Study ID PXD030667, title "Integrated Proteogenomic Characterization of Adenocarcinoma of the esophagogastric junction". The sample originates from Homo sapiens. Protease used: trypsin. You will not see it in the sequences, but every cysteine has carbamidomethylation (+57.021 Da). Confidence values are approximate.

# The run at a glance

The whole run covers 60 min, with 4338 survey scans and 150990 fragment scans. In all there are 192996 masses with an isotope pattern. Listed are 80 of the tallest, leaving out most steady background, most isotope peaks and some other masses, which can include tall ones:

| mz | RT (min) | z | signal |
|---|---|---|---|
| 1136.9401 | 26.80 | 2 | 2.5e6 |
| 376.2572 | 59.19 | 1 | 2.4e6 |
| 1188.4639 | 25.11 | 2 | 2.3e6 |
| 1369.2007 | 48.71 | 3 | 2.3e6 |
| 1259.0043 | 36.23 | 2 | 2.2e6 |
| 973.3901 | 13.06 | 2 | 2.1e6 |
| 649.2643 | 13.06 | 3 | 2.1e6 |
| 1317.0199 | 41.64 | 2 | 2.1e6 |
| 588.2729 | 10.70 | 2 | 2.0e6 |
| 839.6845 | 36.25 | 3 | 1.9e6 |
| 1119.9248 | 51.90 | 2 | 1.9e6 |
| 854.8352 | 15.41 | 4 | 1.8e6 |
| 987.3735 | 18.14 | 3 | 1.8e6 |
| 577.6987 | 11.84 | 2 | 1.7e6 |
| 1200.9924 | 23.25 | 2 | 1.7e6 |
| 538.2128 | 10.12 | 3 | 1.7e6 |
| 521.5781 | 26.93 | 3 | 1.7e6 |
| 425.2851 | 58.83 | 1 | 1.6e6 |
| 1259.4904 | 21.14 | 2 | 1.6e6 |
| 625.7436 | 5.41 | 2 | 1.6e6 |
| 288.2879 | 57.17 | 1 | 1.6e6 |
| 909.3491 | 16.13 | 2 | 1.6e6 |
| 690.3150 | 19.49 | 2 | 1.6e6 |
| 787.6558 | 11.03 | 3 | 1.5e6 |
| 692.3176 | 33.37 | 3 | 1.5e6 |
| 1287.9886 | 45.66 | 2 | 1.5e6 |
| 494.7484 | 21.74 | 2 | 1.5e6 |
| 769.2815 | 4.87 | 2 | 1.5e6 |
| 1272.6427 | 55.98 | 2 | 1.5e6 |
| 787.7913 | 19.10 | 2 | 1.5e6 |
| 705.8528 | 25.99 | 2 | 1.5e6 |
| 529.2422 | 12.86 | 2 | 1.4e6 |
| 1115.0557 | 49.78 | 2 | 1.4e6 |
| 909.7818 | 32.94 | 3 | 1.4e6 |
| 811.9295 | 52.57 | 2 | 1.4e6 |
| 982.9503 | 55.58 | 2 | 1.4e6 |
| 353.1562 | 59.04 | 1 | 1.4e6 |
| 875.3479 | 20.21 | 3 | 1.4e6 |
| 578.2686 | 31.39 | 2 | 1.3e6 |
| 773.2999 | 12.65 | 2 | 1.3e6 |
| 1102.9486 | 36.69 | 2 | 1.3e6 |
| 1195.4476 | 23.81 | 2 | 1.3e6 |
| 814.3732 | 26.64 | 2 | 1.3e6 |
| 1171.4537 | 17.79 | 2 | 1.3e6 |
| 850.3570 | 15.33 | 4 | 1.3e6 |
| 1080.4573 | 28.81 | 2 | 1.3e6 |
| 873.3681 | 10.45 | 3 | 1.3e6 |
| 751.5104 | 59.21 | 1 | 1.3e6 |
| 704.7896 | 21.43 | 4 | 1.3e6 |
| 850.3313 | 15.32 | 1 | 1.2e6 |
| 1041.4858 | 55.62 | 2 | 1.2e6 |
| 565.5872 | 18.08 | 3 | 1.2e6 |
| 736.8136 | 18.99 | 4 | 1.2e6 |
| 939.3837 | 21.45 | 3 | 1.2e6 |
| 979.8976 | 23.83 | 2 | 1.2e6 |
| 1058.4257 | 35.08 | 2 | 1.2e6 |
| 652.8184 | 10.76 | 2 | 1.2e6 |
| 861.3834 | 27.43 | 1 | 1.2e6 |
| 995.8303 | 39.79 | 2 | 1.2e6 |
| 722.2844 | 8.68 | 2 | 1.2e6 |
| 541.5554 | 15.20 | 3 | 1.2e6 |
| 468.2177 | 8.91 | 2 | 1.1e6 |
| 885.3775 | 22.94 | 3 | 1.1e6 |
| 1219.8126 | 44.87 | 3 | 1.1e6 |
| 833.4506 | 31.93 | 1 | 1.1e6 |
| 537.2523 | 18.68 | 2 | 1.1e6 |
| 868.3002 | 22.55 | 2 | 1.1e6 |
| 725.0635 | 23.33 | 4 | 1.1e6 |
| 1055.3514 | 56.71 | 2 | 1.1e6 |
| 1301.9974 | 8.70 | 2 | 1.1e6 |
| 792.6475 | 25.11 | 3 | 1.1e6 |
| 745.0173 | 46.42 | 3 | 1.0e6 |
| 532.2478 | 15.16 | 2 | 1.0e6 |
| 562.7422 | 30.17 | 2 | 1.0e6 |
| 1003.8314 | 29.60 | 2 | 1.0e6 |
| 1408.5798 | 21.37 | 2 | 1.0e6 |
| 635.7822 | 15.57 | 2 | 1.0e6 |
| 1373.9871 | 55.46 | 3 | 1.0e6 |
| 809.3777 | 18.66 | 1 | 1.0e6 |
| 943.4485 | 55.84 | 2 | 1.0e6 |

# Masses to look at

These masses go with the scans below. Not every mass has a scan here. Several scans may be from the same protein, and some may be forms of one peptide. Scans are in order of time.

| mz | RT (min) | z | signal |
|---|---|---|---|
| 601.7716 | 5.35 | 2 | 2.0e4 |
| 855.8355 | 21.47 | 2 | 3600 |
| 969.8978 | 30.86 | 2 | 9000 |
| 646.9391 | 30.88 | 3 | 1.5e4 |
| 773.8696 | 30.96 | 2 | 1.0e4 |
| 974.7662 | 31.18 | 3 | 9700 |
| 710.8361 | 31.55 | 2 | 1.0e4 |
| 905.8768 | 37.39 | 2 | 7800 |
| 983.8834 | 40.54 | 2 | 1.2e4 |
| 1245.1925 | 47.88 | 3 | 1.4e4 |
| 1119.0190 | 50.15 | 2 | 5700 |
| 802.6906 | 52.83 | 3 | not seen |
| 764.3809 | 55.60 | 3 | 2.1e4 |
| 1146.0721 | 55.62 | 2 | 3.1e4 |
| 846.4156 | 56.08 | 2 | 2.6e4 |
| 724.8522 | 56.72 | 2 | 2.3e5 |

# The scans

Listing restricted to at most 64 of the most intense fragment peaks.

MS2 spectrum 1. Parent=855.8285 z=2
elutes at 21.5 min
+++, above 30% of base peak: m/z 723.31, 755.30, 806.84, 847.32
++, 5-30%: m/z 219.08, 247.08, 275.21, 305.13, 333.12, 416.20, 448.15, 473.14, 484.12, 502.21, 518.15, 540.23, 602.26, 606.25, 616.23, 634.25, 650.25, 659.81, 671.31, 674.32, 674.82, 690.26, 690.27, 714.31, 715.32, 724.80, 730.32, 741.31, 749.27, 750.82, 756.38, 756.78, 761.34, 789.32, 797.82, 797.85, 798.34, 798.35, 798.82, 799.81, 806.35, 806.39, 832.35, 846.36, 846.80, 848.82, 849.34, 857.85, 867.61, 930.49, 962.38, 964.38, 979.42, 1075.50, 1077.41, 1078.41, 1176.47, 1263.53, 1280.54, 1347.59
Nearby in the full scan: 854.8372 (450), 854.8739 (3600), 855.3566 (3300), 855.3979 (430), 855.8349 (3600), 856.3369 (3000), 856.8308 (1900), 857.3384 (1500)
Marked peaks: y2 +KK (275.21), y5 +CS[Phospho]L (715.32), y7 +SC (962.38), y8 +D (1077.41), y9 +V (1176.47), y10 +S (1263.53), y12(2+) +MD (755.30), y13(2+) +S (798.82), b3 +NSM (333.12), b4 +D (448.15), b6 +SV (634.25), b7 +D (749.27), y8-H3PO4 (979.42), y11-H3PO4 (1280.54), b5-NH3 (518.15), b6-H2O (616.23), a3 (305.13), a6 (606.25), precursor-H3PO4(2+) (806.84), precursor-NH3(2+) (847.32), int. SM (219.08)
Top candidate: NSMDSVDSCCS[Phospho]LKK
How sure: very likely
Alternatives: NSMDSVDS[Phospho]CCSLKK (long shot)
The peaks do not settle the modification site.
Source protein: A-kinase anchor protein 1, mitochondrial (AKAP1, Q92667)

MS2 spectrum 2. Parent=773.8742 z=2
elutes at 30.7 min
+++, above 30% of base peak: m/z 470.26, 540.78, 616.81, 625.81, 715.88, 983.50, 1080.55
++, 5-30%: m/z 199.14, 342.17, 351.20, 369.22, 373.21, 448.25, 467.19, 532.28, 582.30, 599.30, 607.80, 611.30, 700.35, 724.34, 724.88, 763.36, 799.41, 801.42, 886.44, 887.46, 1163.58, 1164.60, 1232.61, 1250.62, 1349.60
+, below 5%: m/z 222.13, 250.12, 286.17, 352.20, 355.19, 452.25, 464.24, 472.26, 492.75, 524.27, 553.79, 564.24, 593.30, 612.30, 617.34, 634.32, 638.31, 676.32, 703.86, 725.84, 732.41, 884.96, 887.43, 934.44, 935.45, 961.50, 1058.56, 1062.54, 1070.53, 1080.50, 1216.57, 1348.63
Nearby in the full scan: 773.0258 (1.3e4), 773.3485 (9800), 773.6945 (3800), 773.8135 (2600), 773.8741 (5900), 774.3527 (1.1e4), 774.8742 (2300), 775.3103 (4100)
Marked peaks: y3 +PEK (373.21), y4 +P (470.26), y5 +E (599.30), y6 +T (700.35), y7 +V (799.41), y8 +S (886.44), y9 +P (983.50), y10 +P (1080.55), y10(2+) (540.78), y13(2+) +VST[Phospho] (724.34), b2 +VV (199.14), b3 +S (286.17), b4 +T[Phospho] (467.19), b5 +P (564.24), y3-H2O (355.19), y4-H2O (452.25), y10-H2O (1062.54), y11-H3PO4 (1163.58), y11-H3PO4(2+) (582.30), y12-H3PO4 (1250.62), y12-H3PO4(2+) (625.81), b4-H3PO4 (369.22), precursor-H3PO4(2+) (724.88), int. PPSVTE (611.30), y11-H3PO4 13C (1164.60)
Top candidate: VVST[Phospho]PPSVTEPPEK
How sure: near certain
Source protein: A-kinase anchor protein 1, mitochondrial (AKAP1, Q92667)

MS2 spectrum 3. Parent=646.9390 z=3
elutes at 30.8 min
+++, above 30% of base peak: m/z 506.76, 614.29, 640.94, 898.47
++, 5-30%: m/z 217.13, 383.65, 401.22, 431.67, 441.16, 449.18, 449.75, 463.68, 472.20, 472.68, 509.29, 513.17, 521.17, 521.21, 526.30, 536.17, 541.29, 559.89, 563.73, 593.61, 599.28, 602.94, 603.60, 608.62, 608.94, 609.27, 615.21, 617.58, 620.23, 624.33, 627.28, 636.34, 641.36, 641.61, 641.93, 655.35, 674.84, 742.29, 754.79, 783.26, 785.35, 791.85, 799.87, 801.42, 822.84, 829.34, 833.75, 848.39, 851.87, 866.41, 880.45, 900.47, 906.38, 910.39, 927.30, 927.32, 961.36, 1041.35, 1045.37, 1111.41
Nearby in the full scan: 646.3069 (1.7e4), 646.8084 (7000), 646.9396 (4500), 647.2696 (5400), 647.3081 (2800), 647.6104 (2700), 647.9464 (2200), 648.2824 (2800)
Marked peaks: y4 (526.30), y6 +FQ (801.42), y6(2+) (401.22), y7 +P (898.47), y7(2+) (449.75), y8(2+) +N (506.76), b7 (783.26), b9 +GS (927.32), b10 +N (1041.35), b10(2+) (521.17), y5-H2O (636.34), b8-H3PO4 (742.29), b9-H3PO4 (829.34), b10-H3PO4(2+) (472.20), precursor-H3PO4(3+) (614.29), precursor-H2O(3+) (640.94)
Top candidate: KDEES[Phospho]GGGSNPFQHLEK
How sure: likely
Alternatives: KDEESGGGS[Phospho]NPFQHLEK (long shot)
The peaks do not settle the modification site.
Source protein: Coatomer subunit gamma-1 (COPG1, Q9Y678)

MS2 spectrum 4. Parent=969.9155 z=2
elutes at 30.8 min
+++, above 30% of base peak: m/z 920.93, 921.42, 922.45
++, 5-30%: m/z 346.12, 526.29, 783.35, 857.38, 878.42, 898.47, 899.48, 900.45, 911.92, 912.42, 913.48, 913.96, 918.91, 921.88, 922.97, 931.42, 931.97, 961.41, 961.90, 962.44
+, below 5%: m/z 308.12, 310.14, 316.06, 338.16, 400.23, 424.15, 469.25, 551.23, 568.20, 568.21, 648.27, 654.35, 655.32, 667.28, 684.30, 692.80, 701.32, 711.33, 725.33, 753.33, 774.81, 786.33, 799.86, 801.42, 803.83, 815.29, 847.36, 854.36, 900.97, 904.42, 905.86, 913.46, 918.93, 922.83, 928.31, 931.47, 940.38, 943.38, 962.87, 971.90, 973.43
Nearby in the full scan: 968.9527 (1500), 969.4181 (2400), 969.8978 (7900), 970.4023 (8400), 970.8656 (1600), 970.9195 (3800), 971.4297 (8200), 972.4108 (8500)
Marked peaks: y4 (526.29), y5 +Q (654.35), y6 +F (801.42), y7 +P (898.47), y16(2+) (905.86), y12-NH3(2+) (667.28), y14-H2O(2+) (774.81), b10-H3PO4 (943.38), b15-H3PO4(2+) (783.35), precursor-H3PO4(2+) (920.93), int. EES (346.12), y7 13C (899.48), precursor-H3PO4(2+) 13C (921.42)
Top candidate: KDEESGGGS[Phospho]NPFQHLEK
How sure: likely
Alternatives: KDEES[Phospho]GGGSNPFQHLEK (long shot)
The peaks do not settle the modification site.
Source protein: Coatomer subunit gamma-1 (COPG1, Q9Y678)

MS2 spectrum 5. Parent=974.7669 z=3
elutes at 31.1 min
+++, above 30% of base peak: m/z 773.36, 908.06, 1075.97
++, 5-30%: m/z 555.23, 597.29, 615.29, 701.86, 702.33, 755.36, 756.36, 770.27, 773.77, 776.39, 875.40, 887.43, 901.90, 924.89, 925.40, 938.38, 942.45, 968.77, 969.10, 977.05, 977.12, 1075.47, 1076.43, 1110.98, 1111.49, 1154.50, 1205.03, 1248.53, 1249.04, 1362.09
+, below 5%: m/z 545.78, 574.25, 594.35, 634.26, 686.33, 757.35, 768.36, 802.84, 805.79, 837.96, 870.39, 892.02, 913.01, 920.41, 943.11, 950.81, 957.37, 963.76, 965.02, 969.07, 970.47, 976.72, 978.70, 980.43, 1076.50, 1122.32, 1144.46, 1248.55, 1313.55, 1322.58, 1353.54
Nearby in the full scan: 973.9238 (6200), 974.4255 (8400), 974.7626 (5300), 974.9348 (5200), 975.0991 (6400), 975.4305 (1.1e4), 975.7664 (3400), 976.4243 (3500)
Marked peaks: y6 (594.35), y21(2+) (1075.47), y22(2+) +A (1110.98), y23(2+) +S (1154.50), y24(2+) +T (1205.03), y25(2+) +S (1248.55), y27(3+) +PE (908.06), b6 (615.29), b7 +S (702.33), b8 +A (773.36), b6-H2O (597.29), b8-H2O (755.36), precursor-H2O(3+) (968.77), precursor-NH3(3+) (969.10), int. PCT[Phospho]HPP (770.27), y21(2+) 13C (1075.97), y22(2+) 13C (1111.49)
Top candidate: SLPESTSAPASGPSDGSPQPCT[Phospho]HPPGPVK
How sure: toss-up
Alternatives: SLPESTSAPASGPSDGS[Phospho]PQPCTHPPGPVK (long shot)
The peaks do not settle the modification site.
Source protein: NF-kappa-B inhibitor epsilon (NFKBIE, O00221), if the peptide is right

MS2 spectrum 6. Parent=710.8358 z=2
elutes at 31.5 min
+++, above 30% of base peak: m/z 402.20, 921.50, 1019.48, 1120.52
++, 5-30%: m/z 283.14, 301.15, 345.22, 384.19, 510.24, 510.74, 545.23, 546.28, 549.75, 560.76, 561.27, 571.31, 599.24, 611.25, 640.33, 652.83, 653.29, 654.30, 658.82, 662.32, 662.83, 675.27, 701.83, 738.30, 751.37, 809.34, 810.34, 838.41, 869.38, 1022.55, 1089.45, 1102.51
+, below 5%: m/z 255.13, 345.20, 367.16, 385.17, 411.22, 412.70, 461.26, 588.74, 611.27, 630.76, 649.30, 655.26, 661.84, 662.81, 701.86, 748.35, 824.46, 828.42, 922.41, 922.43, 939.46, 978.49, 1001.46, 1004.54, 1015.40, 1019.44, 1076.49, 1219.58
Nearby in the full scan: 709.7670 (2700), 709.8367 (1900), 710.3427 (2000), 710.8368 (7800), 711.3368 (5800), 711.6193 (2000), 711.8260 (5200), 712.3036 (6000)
Marked peaks: y3 +PTK (345.22), y5 +PE (571.31), y6 +S[Phospho] (738.30), y7 +A (809.34), y8 +L (922.43), y9 +P (1019.48), y9(2+) (510.24), y10 +T (1120.52), y10(2+) (560.76), y11 +V (1219.58), b3 +NSV (301.15), b4 +T (402.20), b10 (1076.49), y6-H3PO4 (640.33), y8-H3PO4 (824.46), y9-H3PO4 (921.50), y9-H2O (1001.46), y9-H3PO4(2+) (461.26), y10-H3PO4 (1022.55), y10-H2O (1102.51), b3-H2O (283.14), b4-H2O (384.19), b4-NH3 (385.17), b10-H3PO4 (978.49), precursor-H3PO4(2+) (661.84), precursor-H2O(2+) (701.83), int. PLAS[Phospho]PE (675.27), y9(2+) 13C (510.74)
Top candidate: NSVTPLAS[Phospho]PEPTK
How sure: near certain
Source protein: 6-phosphofructo-2-kinase/fructose-2,6-bisphosphatase 3 (PFKFB3, Q16875)

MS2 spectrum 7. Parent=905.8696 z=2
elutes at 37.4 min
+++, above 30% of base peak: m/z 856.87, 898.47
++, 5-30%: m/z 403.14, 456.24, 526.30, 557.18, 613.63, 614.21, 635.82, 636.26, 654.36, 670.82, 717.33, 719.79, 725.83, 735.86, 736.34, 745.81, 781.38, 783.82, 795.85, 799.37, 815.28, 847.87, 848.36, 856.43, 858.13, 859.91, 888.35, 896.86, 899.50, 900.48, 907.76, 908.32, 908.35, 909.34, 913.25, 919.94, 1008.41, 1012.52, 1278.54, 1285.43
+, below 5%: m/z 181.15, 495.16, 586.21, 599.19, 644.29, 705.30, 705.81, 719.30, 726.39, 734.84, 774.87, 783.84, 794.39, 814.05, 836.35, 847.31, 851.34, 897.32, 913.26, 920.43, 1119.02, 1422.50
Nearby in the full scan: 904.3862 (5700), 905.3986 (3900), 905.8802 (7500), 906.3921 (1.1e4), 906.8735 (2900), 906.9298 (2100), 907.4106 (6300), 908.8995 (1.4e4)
Marked peaks: y4 (526.30), y5 +Q (654.36), y7 +PF (898.47), y8 +N (1012.52), y12(2+) (635.82), y13(2+) +S[Phospho] (719.30), y14(2+) +E (783.84), y15(2+) +E (848.36), b9 (913.26), b12 +PFQ (1285.43), b13 +H (1422.50), y14-H3PO4(2+) (734.84), y15-H3PO4(2+) (799.37), b6-H3PO4 (557.18), b7-H3PO4 (614.21), b9-H3PO4 (815.28), b15-H3PO4(2+) (783.82), precursor-H3PO4(2+) (856.87), precursor-H2O(2+) (896.86)
Top candidate: DEES[Phospho]GGGSNPFQHLEK
How sure: very likely
Alternatives: DEESGGGS[Phospho]NPFQHLEK (long shot)
The peaks do not settle the modification site.
Source protein: Coatomer subunit gamma-1 (COPG1, Q9Y678)

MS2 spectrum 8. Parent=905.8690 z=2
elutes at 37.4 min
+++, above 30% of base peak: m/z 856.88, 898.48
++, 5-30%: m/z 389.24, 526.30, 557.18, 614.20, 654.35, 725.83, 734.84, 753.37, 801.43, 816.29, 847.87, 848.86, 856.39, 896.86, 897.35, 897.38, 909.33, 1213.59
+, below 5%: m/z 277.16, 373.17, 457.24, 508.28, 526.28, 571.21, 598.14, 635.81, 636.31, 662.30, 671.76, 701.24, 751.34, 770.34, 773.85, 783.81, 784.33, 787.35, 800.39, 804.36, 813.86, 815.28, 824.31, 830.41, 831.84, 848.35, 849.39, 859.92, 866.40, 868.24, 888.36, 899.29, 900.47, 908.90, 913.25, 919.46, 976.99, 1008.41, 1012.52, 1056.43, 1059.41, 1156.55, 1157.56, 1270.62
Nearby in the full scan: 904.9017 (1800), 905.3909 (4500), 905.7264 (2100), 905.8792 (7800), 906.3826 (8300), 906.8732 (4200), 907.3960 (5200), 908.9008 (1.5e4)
The same precursor as scan 7 and at about the same time. Recurring here: scan 7's b9, y4, y5, y7, y8, y12(2+) and y15(2+).
Marked peaks: y3 +LEK (389.24), y4 +H (526.30), y5 +Q (654.35), y6 +F (801.43), y7 +P (898.48), y8 +N (1012.52), y11 +GGS (1213.59), y12 +G (1270.62), y12(2+) (635.81), y15(2+) +EES[Phospho] (848.35), b5 (598.14), b9 (913.25), y4-H2O (508.28), y14-H3PO4(2+) (734.84), b6-H3PO4 (557.18), b7-H3PO4 (614.20), b8-H3PO4 (701.24), b9-H3PO4 (815.28), b11-H3PO4 (1059.41), b15-H3PO4(2+) (783.81), b15-NH3(2+) (824.31), precursor-H3PO4(2+) (856.88), precursor-H2O(2+) (896.86), precursor-NH3(2+) (897.35), y12(2+) 13C (636.31)
Top candidate: DEES[Phospho]GGGSNPFQHLEK
How sure: near certain
Source protein: Coatomer subunit gamma-1 (COPG1, Q9Y678)

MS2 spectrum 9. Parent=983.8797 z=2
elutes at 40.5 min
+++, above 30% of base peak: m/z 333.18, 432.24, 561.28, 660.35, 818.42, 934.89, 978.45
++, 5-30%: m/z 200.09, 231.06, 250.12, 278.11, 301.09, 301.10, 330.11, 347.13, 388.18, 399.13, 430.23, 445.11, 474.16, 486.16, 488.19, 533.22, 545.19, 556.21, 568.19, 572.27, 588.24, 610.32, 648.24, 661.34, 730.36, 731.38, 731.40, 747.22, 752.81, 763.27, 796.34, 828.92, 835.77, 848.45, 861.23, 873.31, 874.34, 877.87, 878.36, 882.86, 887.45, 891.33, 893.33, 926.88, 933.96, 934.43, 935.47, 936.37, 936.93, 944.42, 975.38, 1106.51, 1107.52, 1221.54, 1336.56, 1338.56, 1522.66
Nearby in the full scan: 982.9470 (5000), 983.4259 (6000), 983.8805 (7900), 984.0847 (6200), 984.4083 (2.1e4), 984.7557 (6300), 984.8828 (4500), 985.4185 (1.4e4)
Marked peaks: y3 +GEK (333.18), y4 +V (432.24), y5 +E (561.28), y6 +V (660.35), y7 +A (731.40), y8 +S (818.42), y9 +C (978.45), y10 +Q (1106.51), y11 +D (1221.54), y12 +D (1336.56), y13 +W (1522.66), b2 +NY (278.11), b3 +S[Phospho] (445.11), b6 +WDD (861.23), y13-H2O(2+) (752.81), y14-H3PO4(2+) (796.34), y15-H3PO4(2+) (877.87), b3-H3PO4 (347.13), b4-H3PO4 (533.22), b5-H3PO4 (648.24), b6-H3PO4 (763.27), b7-H3PO4 (891.33), a2 (250.12), precursor-H3PO4(2+) (934.89), precursor-NH3(2+) (975.38), int. DD (231.06), int. WDDQ (545.19), y15-H3PO4(2+) 13C (878.36)
Top candidate: NYS[Phospho]WDDQCSAVEVGEK
How sure: near certain
Source protein: Zinc finger FYVE domain-containing protein 9 (ZFYVE9, O95405)

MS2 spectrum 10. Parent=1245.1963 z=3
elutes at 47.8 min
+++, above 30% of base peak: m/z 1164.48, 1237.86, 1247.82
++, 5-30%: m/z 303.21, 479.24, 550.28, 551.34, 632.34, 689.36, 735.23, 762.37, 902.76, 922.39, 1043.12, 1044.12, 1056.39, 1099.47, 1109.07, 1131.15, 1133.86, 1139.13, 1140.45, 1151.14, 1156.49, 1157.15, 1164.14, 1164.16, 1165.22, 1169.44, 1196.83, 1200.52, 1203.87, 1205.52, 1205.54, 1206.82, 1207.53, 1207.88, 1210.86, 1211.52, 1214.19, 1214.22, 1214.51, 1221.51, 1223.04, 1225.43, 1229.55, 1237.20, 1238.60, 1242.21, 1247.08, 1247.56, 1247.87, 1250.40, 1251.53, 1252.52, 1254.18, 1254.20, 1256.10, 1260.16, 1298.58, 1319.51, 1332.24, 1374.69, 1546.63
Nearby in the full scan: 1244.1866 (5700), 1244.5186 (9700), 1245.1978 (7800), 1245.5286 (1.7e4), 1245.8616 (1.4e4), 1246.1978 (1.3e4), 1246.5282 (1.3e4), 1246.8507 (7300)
Marked peaks: nothing assigned
Top candidate: unidentified

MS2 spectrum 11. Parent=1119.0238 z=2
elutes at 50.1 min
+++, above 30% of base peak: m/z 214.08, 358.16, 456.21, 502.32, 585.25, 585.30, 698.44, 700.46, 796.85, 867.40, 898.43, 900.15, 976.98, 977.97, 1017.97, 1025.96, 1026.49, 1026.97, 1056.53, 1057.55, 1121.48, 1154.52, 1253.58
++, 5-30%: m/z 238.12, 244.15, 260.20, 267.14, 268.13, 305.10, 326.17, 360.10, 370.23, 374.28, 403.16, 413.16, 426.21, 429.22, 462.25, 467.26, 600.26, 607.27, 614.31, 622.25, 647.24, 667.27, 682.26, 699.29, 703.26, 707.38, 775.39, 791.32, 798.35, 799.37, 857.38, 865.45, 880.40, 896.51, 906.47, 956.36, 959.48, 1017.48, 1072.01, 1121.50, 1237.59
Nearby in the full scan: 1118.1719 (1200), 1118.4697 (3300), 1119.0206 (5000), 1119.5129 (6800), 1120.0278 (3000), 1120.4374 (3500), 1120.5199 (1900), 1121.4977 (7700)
Marked peaks: y8 (614.31), y11 +DAG (857.38), y25(2+) (1026.97), b5 (456.21), b6 +E (585.25), b9 +AAA (798.35), y5-NH3 (426.21), y25-H2O(2+) (1017.97), b3-H2O (238.12)
Top candidate: [Acetyl]-AAAAEEAAAAGPRSGGDAGGGGGPGGR
How sure: toss-up
Source protein: Isoform 2 of NEDD8-conjugating enzyme Ubc12 (UBE2M, P61081-2), if the peptide is right

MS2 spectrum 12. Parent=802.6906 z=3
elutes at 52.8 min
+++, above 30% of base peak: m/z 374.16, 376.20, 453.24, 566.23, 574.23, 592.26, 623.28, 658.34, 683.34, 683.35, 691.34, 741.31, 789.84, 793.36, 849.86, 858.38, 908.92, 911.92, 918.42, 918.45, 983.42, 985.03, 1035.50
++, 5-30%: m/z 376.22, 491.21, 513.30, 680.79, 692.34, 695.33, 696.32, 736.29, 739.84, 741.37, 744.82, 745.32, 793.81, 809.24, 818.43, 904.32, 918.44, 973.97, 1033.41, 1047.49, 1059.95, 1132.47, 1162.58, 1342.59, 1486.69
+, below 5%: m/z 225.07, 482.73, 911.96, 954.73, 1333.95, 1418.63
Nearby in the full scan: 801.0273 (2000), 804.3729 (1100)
Marked peaks: y3 +SNR (376.20), y4 +D (491.21), y5 +T (592.26), y6 +V (691.34), y8 +NL (918.45), y9 +E (1047.49), b8 (904.32), b10(2+) +NL (566.23), b13(2+) +DLE (744.82), b15(2+) +NL (858.38), y16-H3PO4(2+) (908.92), b13-NH3(2+) (736.29), b15-NH3(2+) (849.86), b13(2+) 13C (745.32)
Top candidate: HPSAVT[Phospho]ACNLDLENLVTDSNR
How sure: toss-up
Alternatives: HPS[Phospho]AVTACNLDLENLVTDSNR (long shot)
The peaks do not settle the modification site.
Source protein: Coatomer subunit gamma-1 (COPG1, Q9Y678)

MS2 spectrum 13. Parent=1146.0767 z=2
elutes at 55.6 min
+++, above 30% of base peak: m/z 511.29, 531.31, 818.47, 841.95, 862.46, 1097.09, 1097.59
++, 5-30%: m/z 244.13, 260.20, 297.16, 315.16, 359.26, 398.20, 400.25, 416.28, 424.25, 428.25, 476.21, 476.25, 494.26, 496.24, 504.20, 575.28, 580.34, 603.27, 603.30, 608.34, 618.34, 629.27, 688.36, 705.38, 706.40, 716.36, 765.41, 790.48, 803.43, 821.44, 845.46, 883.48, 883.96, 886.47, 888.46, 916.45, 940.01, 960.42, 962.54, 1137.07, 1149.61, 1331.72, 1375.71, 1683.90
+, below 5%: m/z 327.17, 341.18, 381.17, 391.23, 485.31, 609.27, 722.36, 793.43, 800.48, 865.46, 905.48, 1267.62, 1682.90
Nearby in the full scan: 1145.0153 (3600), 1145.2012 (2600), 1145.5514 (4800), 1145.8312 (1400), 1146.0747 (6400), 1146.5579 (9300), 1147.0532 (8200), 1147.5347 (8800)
Marked peaks: y2 +LK (260.20), y3 +V (359.26), y4 +G (416.28), y5 +N[Deamidated] (531.31), y6 +S (618.34), y7 +F (765.41), y8 +P (862.46), b2 +DK (244.13), b3 +A (315.16), b4 +I (428.25), b11 (1149.61), y17-H3PO4(2+) (883.48), y18-H3PO4(2+) (940.01), b3-H2O (297.16), b5-H2O (511.29), b6-H2O (608.34), b7-H2O (705.38), b8-H2O (818.47), b13-H3PO4 (1331.72), a4 (400.25), precursor-H3PO4(2+) (1097.09), precursor-H2O(2+) (1137.07), int. PFSN[Deamidated]G (504.20), int. PFSN[Deamidated]GV (603.27), precursor-H3PO4(2+) 13C (1097.59)
Top candidate: DKAITPPLPEST[Phospho]VPFSN[Deamidated]GVLK
How sure: very likely
Source protein: A-kinase anchor protein 1, mitochondrial (AKAP1, Q92667)

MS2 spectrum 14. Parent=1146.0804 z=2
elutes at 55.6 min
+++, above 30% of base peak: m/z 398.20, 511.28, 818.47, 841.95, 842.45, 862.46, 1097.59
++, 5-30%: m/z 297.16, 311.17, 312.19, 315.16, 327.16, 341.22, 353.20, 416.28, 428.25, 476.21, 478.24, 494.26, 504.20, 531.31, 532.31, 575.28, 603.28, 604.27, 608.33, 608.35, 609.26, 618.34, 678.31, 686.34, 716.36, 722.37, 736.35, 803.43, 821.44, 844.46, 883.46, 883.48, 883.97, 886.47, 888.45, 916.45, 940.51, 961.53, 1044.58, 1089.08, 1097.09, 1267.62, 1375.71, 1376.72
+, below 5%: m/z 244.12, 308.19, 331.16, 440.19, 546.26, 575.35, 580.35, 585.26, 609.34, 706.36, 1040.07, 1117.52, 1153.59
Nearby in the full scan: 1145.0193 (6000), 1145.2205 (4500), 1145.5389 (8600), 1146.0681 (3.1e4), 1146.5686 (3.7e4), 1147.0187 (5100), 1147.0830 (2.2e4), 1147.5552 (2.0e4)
The same precursor as scan 13 and at about the same time. A modification may sit on another residue here, which would move the fragments between the two sites. The peaks in common include that scan's b2, b3, b4, y4, y5, y6 and y8.
Marked peaks: y4 (416.28), y5 +N[Deamidated] (531.31), y6 +S (618.34), y8 +PF (862.46), y9 +V (961.53), y13 (1375.71), y16(2+) +PPL (841.95), b2 +DK (244.12), b3 +A (315.16), b4 +I (428.25), b5 +T[Phospho] (609.26), b8 +PPL (916.45), y8-H2O (844.46), y17-H3PO4(2+) (883.48), b3-H2O (297.16), b5-H3PO4 (511.28), b6-H3PO4 (608.35), b8-H3PO4 (818.47), b10-H3PO4 (1044.58), a8 (888.45), precursor-H3PO4(2+) (1097.09), int. PPL (308.19), int. PFSN[Deamidated]G (504.20), y16(2+) 13C (842.45), y17-H3PO4(2+) 13C (883.97), precursor-H3PO4(2+) 13C (1097.59), y13 13C (1376.72)
Top candidate: DKAIT[Phospho]PPLPESTVPFSN[Deamidated]GVLK
How sure: very likely
Source protein: A-kinase anchor protein 1, mitochondrial (AKAP1, Q92667)

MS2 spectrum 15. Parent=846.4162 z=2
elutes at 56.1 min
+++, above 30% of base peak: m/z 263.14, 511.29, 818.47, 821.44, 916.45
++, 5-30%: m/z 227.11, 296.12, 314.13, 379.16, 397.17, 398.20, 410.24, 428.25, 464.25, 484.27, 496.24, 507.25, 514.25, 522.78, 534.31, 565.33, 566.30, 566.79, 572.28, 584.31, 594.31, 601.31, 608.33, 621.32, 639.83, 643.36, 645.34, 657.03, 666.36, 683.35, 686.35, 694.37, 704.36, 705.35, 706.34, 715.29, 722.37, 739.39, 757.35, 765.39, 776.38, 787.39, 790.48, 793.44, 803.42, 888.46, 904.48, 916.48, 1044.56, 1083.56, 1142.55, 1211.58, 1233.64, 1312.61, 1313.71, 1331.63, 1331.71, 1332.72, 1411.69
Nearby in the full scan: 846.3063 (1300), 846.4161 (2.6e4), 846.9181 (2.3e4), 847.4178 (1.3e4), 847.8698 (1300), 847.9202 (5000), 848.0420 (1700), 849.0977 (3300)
Compared with scan 14, the neutral mass is about 599.33 Da lighter. The peaks in common include scan 14's b4 and b8. Moved by the same mass: that scan's y8 to 263.14 (y2 here), y13 to 776.38 (y7 here).
Marked peaks: y2 +PF (263.14), y7 (776.38), y10 +PPL (1083.56), b4 (428.25), b8 (916.45), b9(2+) +P (507.25), b10 +E (1142.55), b4-H2O (410.24), b5-H3PO4 (511.29), b8-H3PO4 (818.47), b10-H3PO4 (1044.56), b10-H3PO4(2+) (522.78), b11-H3PO4(2+) (566.30), b12-H2O (1312.61), b13-H3PO4 (1331.71), b13-H2O (1411.69), b13-H3PO4(2+) (666.36), b13-H2O(2+) (706.34), a8 (888.46), int. PES-H2O (296.12), int. PES (314.13), int. PPLPES (621.32)
Top candidate: DKAIT[Phospho]PPLPESTVPF
How sure: near certain
Source protein: A-kinase anchor protein 1, mitochondrial (AKAP1, Q92667)

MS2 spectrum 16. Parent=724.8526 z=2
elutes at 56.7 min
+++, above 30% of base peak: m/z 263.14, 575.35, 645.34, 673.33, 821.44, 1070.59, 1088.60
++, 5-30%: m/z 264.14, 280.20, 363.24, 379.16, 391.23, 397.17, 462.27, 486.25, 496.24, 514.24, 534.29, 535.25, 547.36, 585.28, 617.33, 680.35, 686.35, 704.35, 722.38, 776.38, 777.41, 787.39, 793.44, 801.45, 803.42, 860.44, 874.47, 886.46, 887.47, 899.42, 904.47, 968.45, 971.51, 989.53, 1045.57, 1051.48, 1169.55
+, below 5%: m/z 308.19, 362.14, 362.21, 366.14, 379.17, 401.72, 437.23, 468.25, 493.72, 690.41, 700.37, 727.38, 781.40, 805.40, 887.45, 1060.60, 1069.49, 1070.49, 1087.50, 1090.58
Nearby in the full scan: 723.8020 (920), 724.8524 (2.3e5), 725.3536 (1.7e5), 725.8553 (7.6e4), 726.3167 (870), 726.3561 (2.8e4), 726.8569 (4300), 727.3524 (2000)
Relative to scan 15, the neutral mass is about 243.13 Da lighter. Recurring here: that scan's y2 and y7. Shifted by that mass: that scan's b8 to 673.33 (b6 here), b10 to 899.42 (b8 here).
Marked peaks: y2 +PF (263.14), y3 +V (362.21), y7 (776.38), b3 +AIT[Phospho] (366.14), b6 +PPL (673.33), b8 +PE (899.42), b10 +ST (1087.50), b5-H3PO4 (462.27), b6-H3PO4 (575.35), b8-H3PO4 (801.45), b9-H2O (968.45), b10-H3PO4 (989.53), b10-H2O (1069.49), b11-H3PO4 (1088.60), a6 (645.34), int. PPL (308.19), int. PPLPE (534.29), b10-H2O 13C (1070.49)
Top candidate: AIT[Phospho]PPLPESTVPF
How sure: near certain
Source protein: A-kinase anchor protein 1, mitochondrial (AKAP1, Q92667)

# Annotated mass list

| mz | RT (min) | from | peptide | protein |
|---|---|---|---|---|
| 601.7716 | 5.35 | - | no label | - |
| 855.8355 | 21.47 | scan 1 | NSMDSVDSCCS[Phospho]LKK (site uncertain) | AKAP1 |
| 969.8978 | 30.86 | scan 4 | KDEESGGGS[Phospho]NPFQHLEK (site uncertain) | COPG1 |
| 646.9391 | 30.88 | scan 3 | KDEES[Phospho]GGGSNPFQHLEK (site uncertain) | COPG1 |
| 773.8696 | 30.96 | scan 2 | VVST[Phospho]PPSVTEPPEK | AKAP1 |
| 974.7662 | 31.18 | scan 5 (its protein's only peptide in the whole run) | SLPESTSAPASGPSDGSPQPCT[Phospho]HPPGPVK (only a guess) | NFKBIE, if the peptide is right (rests on one peptide) |
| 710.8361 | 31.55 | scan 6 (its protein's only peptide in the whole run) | NSVTPLAS[Phospho]PEPTK | PFKFB3 (rests on one peptide) |
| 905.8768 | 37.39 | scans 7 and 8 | DEES[Phospho]GGGSNPFQHLEK | COPG1 |
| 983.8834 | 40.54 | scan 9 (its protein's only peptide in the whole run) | NYS[Phospho]WDDQCSAVEVGEK | ZFYVE9 (rests on one peptide) |
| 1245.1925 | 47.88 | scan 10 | no label | - |
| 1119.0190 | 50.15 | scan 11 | [Acetyl]-AAAAEEAAAAGPRSGGDAGGGGGPGGR (only a guess) | UBE2M, if the peptide is right |
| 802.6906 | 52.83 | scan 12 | HPSAVT[Phospho]ACNLDLENLVTDSNR (site uncertain) | COPG1 |
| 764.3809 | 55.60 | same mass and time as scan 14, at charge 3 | DKAIT[Phospho]PPLPESTVPFSN[Deamidated]GVLK | AKAP1 |
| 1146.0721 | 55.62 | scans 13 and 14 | DKAIT[Phospho]PPLPESTVPFSN[Deamidated]GVLK | AKAP1 |
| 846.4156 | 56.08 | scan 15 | DKAIT[Phospho]PPLPESTVPF | AKAP1 |
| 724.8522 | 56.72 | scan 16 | AIT[Phospho]PPLPESTVPF | AKAP1 |

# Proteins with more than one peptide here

- Scans 1, 2, 13, 14, 15 and 16: 5 peptides of A-kinase anchor protein 1, mitochondrial (AKAP1, Q92667). These scans cover residues 67-80, 529-549 and 576-589 of its 903 residues.
- Scans 3, 4, 7, 8 and 12: 3 peptides of Coatomer subunit gamma-1 (COPG1, Q9Y678). These scans cover residues 8-24 and 318-338 of its 874 residues.